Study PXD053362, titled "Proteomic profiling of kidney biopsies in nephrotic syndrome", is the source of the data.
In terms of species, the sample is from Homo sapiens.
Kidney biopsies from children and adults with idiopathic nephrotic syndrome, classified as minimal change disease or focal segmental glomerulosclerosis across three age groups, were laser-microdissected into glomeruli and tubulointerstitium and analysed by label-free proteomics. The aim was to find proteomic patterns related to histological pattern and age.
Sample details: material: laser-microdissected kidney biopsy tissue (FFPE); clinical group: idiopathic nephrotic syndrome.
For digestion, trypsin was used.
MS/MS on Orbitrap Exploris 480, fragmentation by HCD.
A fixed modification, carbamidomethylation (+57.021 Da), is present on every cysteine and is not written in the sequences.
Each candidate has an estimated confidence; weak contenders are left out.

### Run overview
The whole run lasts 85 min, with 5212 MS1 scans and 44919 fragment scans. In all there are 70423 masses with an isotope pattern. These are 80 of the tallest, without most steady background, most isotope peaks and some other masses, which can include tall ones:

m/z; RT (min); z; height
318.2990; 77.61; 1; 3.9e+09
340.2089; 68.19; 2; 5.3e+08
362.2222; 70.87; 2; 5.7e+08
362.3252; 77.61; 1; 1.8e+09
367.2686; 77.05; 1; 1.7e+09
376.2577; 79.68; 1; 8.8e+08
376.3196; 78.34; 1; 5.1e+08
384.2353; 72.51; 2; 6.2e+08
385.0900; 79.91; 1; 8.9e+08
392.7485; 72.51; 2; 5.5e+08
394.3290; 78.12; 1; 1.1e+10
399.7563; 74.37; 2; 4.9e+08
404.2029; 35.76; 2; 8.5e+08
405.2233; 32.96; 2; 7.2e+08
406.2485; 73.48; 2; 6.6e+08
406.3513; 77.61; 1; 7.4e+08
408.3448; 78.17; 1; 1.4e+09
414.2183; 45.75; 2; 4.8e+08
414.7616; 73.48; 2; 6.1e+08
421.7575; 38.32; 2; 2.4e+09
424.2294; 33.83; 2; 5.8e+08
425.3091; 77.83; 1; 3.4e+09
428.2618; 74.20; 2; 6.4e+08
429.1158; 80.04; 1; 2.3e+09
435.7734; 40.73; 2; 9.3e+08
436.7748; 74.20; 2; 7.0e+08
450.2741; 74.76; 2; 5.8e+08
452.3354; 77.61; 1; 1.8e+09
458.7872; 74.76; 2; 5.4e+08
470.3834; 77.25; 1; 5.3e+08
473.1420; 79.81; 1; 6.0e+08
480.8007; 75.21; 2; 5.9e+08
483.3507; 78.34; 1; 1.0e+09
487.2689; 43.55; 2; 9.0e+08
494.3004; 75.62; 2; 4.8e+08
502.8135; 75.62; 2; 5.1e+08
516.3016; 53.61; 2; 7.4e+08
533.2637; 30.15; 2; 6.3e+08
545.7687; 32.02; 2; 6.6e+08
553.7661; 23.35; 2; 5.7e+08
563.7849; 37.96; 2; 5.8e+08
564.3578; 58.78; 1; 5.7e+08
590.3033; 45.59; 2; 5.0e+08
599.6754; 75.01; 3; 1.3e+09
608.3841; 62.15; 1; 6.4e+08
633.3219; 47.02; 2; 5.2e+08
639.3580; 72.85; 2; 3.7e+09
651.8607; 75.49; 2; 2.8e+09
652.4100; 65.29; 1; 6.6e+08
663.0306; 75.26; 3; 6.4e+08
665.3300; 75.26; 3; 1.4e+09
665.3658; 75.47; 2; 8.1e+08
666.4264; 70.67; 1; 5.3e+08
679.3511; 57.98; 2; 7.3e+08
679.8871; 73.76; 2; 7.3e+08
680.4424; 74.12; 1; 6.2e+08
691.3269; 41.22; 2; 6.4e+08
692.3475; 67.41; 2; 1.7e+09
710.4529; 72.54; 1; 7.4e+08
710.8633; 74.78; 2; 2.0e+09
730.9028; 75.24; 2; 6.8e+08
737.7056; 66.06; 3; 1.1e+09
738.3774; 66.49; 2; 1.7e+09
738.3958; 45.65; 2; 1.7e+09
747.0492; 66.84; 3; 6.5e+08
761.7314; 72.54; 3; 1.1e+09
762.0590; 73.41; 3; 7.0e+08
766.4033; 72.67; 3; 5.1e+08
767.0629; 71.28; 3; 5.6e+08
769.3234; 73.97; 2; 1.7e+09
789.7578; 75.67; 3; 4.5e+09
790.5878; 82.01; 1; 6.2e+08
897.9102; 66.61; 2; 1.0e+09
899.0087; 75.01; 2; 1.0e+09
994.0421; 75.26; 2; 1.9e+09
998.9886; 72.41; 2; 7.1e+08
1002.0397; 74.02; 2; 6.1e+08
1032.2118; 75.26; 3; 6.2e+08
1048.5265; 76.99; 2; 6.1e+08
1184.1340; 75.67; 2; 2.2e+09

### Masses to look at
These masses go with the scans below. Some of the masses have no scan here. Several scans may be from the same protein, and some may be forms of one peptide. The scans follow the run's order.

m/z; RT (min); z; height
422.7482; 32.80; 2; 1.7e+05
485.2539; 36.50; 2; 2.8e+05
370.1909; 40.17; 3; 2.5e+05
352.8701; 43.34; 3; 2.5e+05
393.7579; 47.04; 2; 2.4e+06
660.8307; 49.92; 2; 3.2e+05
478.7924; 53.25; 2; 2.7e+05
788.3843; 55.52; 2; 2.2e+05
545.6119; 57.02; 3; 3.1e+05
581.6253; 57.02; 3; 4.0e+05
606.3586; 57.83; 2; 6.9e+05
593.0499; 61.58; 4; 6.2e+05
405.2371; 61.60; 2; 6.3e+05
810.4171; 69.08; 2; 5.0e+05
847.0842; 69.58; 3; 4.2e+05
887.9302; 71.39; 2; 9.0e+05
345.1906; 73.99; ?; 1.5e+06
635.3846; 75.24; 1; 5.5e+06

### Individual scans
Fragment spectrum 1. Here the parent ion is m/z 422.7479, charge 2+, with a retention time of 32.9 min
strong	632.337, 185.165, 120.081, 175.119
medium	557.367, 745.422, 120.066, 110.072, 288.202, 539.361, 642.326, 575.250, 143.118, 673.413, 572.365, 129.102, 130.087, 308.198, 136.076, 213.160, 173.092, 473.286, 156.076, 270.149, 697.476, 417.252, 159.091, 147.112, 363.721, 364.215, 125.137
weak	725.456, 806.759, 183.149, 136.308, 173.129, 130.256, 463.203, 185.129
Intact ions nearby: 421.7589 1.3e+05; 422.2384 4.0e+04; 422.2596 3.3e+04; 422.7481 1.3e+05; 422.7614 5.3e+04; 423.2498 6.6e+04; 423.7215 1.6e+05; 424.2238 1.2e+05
Possible peptides:
1. VLTNELR: 95%
Labelled peaks: y1 (175.119), y2 (288.202), y5 (632.337), y6 (745.422), b2 (213.160), a2 (185.165)

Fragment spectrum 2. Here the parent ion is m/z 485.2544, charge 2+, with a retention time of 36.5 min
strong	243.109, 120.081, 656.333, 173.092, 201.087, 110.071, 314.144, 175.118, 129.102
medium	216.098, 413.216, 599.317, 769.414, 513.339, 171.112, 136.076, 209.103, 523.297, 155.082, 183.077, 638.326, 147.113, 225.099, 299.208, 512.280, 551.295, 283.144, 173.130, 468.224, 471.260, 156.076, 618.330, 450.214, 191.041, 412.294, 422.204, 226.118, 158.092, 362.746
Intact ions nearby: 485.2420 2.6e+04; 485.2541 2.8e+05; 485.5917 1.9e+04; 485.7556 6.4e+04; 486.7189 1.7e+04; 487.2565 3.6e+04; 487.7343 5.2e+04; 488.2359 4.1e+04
Possible peptides:
1. EALGSVVAHS: 99%
Labelled peaks: y2 (243.109), y3 (314.144), y4 (413.216), y5 (512.280), y6 (599.317), y7 (656.333), y8 (769.414), b2 (201.087), y2-H2O (225.099), y7-H2O (638.326), b2-H2O (183.077), a2 (173.092), int(LG) (171.112), int(AH) (209.103), imm H (110.071)

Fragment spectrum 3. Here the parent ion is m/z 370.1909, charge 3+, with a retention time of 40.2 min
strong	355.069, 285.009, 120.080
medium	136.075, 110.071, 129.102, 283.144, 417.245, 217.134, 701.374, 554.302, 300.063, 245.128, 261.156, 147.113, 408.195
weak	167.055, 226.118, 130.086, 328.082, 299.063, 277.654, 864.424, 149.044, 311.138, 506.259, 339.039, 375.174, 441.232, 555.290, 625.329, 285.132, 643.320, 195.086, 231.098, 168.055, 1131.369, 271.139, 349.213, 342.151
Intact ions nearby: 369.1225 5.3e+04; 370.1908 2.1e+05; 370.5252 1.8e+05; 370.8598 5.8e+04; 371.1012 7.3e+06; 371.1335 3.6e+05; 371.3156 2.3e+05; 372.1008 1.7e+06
Possible peptides:
1. PFYFHGVNK: 99%
Labelled peaks: y1 (147.113), y2 (261.156), y4 (417.245), y5 (554.302), y5++ (277.654), y6 (701.374), y7 (864.424), y8++ (506.259), b2 (245.128), b3 (408.195), b6++ (375.174), y1-H2O (129.102), y1-NH3 (130.086), a2 (217.134), int(HG) (195.086), int(GVN) (271.139), int(FY-CO) (283.144), int(FH) (285.132), int(FY) (311.138), imm H (110.071), imm F (120.080), imm Y (136.075)

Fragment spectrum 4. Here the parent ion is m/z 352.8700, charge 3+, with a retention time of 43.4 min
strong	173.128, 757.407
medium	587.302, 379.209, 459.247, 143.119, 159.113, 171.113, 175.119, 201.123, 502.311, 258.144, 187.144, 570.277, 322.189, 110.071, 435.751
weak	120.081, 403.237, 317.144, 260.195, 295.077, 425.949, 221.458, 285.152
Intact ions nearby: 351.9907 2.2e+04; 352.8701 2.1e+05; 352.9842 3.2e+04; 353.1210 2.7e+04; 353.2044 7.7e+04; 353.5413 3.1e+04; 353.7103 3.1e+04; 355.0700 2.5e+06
Possible peptides:
1. VSIGLQHFR: 99%
Labelled peaks: y1 (175.119), y2 (322.189), y3 (459.247), y4 (587.302), y6 (757.407), y6++ (379.209), y7++ (435.751), y4-NH3 (570.277), a2 (159.113), int(IG-CO) (143.119), int(IG) (171.113), int(SI-CO) (173.128), int(SI) (201.123), int(SIG) (258.144), imm H (110.071), imm F (120.081)

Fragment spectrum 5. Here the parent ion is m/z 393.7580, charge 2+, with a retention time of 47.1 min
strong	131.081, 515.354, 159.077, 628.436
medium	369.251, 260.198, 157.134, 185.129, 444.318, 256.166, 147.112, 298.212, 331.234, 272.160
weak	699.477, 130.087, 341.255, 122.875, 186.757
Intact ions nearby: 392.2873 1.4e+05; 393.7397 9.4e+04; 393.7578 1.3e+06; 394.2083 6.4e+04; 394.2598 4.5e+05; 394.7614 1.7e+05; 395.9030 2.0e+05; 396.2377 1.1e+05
Possible peptides:
1. SALALAIK: 99%
Labelled peaks: y1 (147.112), y2 (260.198), y3 (331.234), y4 (444.318), y5 (515.354), y6 (628.436), y7 (699.477), b2 (159.077), b3 (272.160), y1-NH3 (130.087), a2 (131.081), int(AL-CO) (157.134), int(AL) (185.129), int(ALA) (256.166), int(LAL) (298.212), int(ALAL) (369.251)

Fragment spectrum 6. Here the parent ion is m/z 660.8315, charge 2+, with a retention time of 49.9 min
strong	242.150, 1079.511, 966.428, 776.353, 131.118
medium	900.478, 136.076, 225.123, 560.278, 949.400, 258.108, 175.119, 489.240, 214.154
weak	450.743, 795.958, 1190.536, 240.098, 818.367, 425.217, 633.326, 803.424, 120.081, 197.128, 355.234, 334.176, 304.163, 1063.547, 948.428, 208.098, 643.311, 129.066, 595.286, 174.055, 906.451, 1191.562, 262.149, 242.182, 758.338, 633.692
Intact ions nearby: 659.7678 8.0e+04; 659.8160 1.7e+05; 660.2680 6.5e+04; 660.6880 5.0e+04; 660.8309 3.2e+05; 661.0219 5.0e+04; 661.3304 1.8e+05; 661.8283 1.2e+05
Possible peptides:
1. LQIW(kyn)DTAGQER: 40%
2. IQIW(kyn)DTAGQER: 40%
3. other: 20%
Labelled peaks, assuming the first: y1 (175.119), y2 (304.163), y4 (489.240), y5 (560.278), y7 (776.353), y8 (966.428), y9 (1079.511), b2 (242.150), b3 (355.234), y7-H2O (758.338), y8-NH3 (949.400), y10-NH3 (1190.536), y10-H2O++ (595.286), b2-NH3 (225.123), b5-NH3 (643.311), a2 (214.154), int(AG) (129.066), int(QE-H2O) (240.098), int(QE) (258.108)

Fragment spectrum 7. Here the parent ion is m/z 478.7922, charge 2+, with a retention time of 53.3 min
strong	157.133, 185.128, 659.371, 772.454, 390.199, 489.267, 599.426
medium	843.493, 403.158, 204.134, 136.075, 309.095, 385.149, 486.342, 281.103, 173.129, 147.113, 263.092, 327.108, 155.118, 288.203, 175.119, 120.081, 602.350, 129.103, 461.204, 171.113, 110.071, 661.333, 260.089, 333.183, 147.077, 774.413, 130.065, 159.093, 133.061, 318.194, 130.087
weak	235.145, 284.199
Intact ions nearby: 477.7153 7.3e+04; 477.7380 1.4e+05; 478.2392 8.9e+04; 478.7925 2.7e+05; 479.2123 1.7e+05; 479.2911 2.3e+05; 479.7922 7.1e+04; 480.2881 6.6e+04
Possible peptides:
1. LALGLVGEGK: 99%
Labelled peaks: y1 (147.113), y2 (204.134), y4 (390.199), y5 (489.267), y6 (602.350), y7 (659.371), y8 (772.454), y9 (843.493), b2 (185.128), y1-H2O (129.103), y1-NH3 (130.087), a2 (157.133), int(LG) (171.113), int(LGL) (284.199)

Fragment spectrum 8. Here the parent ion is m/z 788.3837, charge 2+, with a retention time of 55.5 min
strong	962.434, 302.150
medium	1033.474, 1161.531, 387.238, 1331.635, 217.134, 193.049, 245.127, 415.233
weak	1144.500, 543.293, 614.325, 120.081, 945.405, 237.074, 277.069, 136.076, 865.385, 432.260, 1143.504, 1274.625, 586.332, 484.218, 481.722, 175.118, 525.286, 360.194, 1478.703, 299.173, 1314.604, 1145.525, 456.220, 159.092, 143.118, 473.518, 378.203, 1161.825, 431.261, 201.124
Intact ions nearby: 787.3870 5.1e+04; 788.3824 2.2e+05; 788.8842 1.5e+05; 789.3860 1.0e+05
Possible peptides:
1. PFGIQAPGGTSQMER: 99%
Labelled peaks: y1 (175.118), y8 (865.385), y9 (962.434), y9++ (481.722), y10 (1033.474), y11 (1161.531), y12 (1274.625), y13 (1331.635), y14 (1478.703), b2 (245.127), b3 (302.150), b4 (415.233), b5 (543.293), b6 (614.325), y9-NH3 (945.405), y11-H2O (1143.504), y11-NH3 (1144.500), y13-NH3 (1314.604), b5-H2O (525.286), a2 (217.134), a4 (387.238), a6 (586.332), int(GIQ) (299.173), imm F (120.081)

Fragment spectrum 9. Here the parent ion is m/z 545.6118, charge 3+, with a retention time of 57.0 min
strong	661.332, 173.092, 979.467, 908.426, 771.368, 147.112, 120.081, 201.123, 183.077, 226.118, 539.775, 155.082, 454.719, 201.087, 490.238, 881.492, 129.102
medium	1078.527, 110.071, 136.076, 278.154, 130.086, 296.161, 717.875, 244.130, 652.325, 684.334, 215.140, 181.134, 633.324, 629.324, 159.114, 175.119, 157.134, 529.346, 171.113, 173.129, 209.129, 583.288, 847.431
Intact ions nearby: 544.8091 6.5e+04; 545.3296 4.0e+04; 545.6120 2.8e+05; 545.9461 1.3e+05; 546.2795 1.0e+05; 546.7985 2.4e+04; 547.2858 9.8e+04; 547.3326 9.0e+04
Compared with scan 2, this peptide measures about 665.32 Da heavier. The peaks in common include that scan's b2. Moved by the same mass: scan 2's y2 to 908.426 (y8 here), y3 to 979.467 (y9 here), y4 to 1078.527 (y10 here).
Possible peptides:
1. EALGSVVAHSTFSAMK: 99%
Labelled peaks: y1 (147.112), y2 (278.154), y5 (583.288), y6 (684.334), y7 (771.368), y8 (908.426), y8++ (454.719), y9 (979.467), y9++ (490.238), y10 (1078.527), y10++ (539.775), y13++ (661.332), y14++ (717.875), b2 (201.087), y1-H2O (129.102), y1-NH3 (130.086), y13-H2O++ (652.325), b2-H2O (183.077), b3-H2O (296.161), a2 (173.092), int(LG) (171.113), int(GSV-H2O) (226.118), int(GSV) (244.130), imm H (110.071), imm F (120.081)

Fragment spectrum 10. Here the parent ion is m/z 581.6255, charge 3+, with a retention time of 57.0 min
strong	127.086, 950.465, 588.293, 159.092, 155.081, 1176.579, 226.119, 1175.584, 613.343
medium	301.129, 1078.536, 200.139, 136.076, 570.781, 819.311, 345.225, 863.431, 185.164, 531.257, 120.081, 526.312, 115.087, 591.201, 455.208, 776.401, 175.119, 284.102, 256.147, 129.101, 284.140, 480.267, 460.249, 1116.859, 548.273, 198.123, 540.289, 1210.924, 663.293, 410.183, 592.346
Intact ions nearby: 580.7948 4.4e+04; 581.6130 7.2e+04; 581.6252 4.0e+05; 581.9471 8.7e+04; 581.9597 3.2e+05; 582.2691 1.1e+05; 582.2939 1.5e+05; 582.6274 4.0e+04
Possible peptides:
1. GPWNLPQSSYSHLTR: 99%
Labelled peaks: y1 (175.119), y4 (526.312), y5 (613.343), y6 (776.401), y7 (863.431), y8 (950.465), y9 (1078.536), y10 (1175.584), y10++ (588.293), b2 (155.081), b4 (455.208), y9-NH3++ (531.257), a2 (127.086), int(PQ-CO) (198.123), int(PQ) (226.119), int(PW-CO) (256.147), int(PW) (284.140), int(WN) (301.129), imm Y (136.076), imm W (159.092), y10 isotope (1176.579)

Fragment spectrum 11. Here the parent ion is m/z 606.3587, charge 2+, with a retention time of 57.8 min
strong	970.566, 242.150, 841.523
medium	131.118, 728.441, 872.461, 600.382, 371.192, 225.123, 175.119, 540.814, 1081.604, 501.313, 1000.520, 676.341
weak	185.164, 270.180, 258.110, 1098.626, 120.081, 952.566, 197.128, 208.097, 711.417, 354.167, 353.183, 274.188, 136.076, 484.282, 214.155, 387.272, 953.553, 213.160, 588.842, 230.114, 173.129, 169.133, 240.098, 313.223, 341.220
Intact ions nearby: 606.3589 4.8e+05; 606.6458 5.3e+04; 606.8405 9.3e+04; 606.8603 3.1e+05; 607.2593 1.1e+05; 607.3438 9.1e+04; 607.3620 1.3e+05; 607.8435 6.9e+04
Possible peptides:
1. LQELQVNLVR: 99%
Labelled peaks: y1 (175.119), y2 (274.188), y3 (387.272), y4 (501.313), y5 (600.382), y6 (728.441), y7 (841.523), y8 (970.566), y9 (1098.626), b2 (242.150), b3 (371.192), y8-H2O (952.566), y9-NH3 (1081.604), y9-H2O++ (540.814), b2-NH3 (225.123), b3-H2O (353.183), b3-NH3 (354.167), a2 (214.155), int(LV-CO) (185.164), int(LV) (213.160), int(QE-CO) (230.114), int(QE-H2O) (240.098), int(QE) (258.110), int(LQV) (341.220)

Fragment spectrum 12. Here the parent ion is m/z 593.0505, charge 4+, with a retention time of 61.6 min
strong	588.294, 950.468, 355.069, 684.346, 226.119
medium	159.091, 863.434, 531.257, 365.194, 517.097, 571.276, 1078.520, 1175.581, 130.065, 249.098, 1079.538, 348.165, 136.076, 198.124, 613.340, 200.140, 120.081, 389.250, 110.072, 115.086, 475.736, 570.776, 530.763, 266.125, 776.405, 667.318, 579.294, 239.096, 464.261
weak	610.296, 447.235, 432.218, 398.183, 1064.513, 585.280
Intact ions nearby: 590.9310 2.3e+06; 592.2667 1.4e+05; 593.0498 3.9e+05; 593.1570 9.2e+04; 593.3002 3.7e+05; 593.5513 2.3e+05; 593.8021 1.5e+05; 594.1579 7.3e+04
Compared with scan 10, the neutral mass is about 626.32 Da heavier. Shared peaks include scan 10's y5, y6, y7, y8, y9, y10 and y10++.
Possible peptides:
1. QHVVYGPWNLPQSSYSHLTR: 99%
Labelled peaks: y3 (389.250), y5 (613.340), y6 (776.405), y7 (863.434), y7++ (432.218), y8 (950.468), y8++ (475.736), y9 (1078.520), y10 (1175.581), y10++ (588.294), b2 (266.125), b3 (365.194), b4 (464.261), b6 (684.346), y9-H2O++ (530.763), y9-NH3++ (531.257), y10-H2O++ (579.294), b2-NH3 (249.098), b3-NH3 (348.165), b4-NH3 (447.235), b5-NH3 (610.296), b6-NH3 (667.318), int(PQ-CO) (198.124), int(PQ) (226.119), int(PWN) (398.183), imm H (110.072), imm Y (136.076), imm W (159.091)

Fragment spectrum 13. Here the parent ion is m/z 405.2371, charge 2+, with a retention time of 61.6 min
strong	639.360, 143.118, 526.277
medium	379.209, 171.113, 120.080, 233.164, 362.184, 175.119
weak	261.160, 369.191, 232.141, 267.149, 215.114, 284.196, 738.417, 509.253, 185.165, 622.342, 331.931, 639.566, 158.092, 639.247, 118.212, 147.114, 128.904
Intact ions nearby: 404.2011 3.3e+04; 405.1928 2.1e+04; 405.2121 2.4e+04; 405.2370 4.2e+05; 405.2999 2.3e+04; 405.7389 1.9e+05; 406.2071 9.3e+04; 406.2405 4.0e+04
Possible peptides:
1. AVLFFGR: 99%
Labelled peaks: y1 (175.119), y2 (232.141), y3 (379.209), y4 (526.277), y5 (639.360), b2 (171.113), b3 (284.196), y1-NH3 (158.092), y2-NH3 (215.114), y3-NH3 (362.184), y4-NH3 (509.253), a2 (143.118), int(LF-CO) (233.164), int(LF) (261.160), imm F (120.080)

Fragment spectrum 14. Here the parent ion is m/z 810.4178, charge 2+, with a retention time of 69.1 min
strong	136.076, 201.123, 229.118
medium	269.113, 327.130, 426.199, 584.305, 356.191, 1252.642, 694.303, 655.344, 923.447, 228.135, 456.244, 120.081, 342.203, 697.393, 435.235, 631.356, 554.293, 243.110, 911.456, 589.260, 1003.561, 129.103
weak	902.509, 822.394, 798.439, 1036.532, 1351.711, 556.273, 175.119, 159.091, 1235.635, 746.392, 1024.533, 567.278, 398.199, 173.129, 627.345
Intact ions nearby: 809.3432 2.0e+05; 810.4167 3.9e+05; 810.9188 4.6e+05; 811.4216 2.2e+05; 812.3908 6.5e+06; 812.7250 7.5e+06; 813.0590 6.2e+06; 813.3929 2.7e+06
Possible peptides:
1. DILNQITKPNDVYS: 99%
Labelled peaks: y2 (269.113), y6 (694.303), y7 (822.394), y8 (923.447), y9 (1036.532), b2 (229.118), b3 (342.203), b4 (456.244), b5 (584.305), b6 (697.393), b7 (798.439), b11 (1252.642), b12 (1351.711), b5-NH3 (567.278), b11-NH3 (1235.635), a2 (201.123), int(LN) (228.135), int(NQ) (243.110), int(PND) (327.130), int(LNQ) (356.191), int(PNDV) (426.199), int(PNDVY) (589.260), imm Y (136.076)

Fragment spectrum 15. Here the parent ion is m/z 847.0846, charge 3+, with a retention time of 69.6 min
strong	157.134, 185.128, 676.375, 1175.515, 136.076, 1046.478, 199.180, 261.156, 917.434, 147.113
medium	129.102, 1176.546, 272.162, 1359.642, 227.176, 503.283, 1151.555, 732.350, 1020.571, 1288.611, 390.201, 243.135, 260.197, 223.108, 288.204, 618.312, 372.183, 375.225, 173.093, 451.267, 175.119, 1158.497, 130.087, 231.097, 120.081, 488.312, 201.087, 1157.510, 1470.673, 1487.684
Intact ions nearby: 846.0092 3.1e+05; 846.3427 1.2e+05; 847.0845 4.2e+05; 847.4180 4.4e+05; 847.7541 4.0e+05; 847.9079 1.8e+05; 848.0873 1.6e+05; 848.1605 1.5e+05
Possible peptides:
1. AIGSASEGAQSSLQ(deam)EVYHKSM(ox)TLK: 20%
2. AIGSASEGAQ(deam)SSLQEVYHKSM(ox)TLK: 20%
3. AIGSASEGAQSSLQEVYHKSM(ox)TLK selected as M+1: 10%
4. other: 50%
Labelled peaks, assuming the first: y1 (147.113), y2 (260.197), b2 (185.128), b12 (1046.478), b14 (1288.611), y1-H2O (129.102), y1-NH3 (130.087), a2 (157.134), imm Y (136.076)

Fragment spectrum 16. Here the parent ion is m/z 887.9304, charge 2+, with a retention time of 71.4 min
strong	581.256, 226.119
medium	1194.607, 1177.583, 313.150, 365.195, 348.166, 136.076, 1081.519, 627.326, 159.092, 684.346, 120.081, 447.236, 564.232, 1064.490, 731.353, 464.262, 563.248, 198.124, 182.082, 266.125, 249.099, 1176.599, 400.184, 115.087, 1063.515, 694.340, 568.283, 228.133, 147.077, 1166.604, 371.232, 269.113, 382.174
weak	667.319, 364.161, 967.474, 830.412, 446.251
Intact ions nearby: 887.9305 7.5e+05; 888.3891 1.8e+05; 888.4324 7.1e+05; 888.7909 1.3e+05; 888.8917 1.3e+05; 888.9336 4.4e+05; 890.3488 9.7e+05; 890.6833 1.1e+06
Relative to scan 12, this peptide measures about 594.33 Da lighter. The peaks in common include that scan's b2, b3, b4 and b6. Shifted by that mass: scan 12's y6 to 182.082 (y1 here), y7 to 269.113 (y2 here), y10 to 581.256 (y5 here).
Possible peptides:
1. QHVVYGPWNLPQSSY: 99%
Labelled peaks: y1 (182.082), y2 (269.113), y5 (581.256), y6 (694.340), b2 (266.125), b3 (365.195), b4 (464.262), b5 (627.326), b6 (684.346), b8 (967.474), b9 (1081.519), b10 (1194.607), y5-H2O (563.248), y5-NH3 (564.232), b2-NH3 (249.099), b3-NH3 (348.166), b4-H2O (446.251), b4-NH3 (447.236), b6-NH3 (667.319), b9-H2O (1063.515), b9-NH3 (1064.490), b10-H2O (1176.599), b10-NH3 (1177.583), a10 (1166.604), int(PQ-CO) (198.124), int(PQ) (226.119), int(NL) (228.133), int(PQS) (313.150), int(PQSS) (400.184), imm Y (136.076), imm W (159.092)

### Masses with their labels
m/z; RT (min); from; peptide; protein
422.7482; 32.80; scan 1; VLTNELR; PSMA4
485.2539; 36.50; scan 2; EALGSVVAHS; SULT2B1
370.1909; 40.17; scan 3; PFYFHGVNK; GUSB
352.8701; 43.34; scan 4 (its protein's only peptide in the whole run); VSIGLQHFR; ESYT3 (rests on one peptide)
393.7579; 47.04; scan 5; SALALAIK; PSMA4
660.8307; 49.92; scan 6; LQIW(kyn)DTAGQER (I or L uncertain); RAB1A (or a close relative)
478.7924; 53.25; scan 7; LALGLVGEGK; HAL
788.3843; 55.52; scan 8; PFGIQAPGGTSQMER; SYNPO (or a close relative)
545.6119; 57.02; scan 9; EALGSVVAHSTFSAMK; SULT2B1
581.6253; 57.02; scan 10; GPWNLPQSSYSHLTR; ECM1
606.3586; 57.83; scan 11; LQELQVNLVR; HAL
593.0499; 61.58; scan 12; QHVVYGPWNLPQSSYSHLTR; ECM1
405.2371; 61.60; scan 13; AVLFFGR; SERPINB14 of Gallus gallus, a contaminant
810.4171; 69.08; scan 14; DILNQITKPNDVYS; SERPINB14 of Gallus gallus, a contaminant
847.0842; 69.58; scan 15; AIGSASEGAQSSLQ(deam)EVYHKSM(ox)TLK (only a guess); PSMA5, if the peptide is right
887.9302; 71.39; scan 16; QHVVYGPWNLPQSSY; ECM1
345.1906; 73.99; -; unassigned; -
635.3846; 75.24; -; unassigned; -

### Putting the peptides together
- Scans 1 and 5: 2 peptides of Proteasome subunit alpha type-4 (PSMA4, P25789). These scans cover residues 85-91 and 188-195 of its 261 residues.
- Scans 2 and 9: 2 peptides of Sulfotransferase 2B1 (SULT2B1, O00204). These scans cover residues 235-250 of its 365 residues.
- Scans 7 and 11: 2 peptides of Histidine ammonia-lyase (HAL, P42357). These scans cover residues 183-192 and 263-272 of its 657 residues.
- Scans 10, 12 and 16: 3 peptides of Extracellular matrix protein 1 (ECM1, Q16610). These scans cover residues 186-205 of its 540 residues.
- Scans 13 and 14: 2 peptides of Ovalbumin (SERPINB14, P01012, Gallus gallus), a common contaminant. These scans cover residues 86-99 and 376-382 of its 386 residues.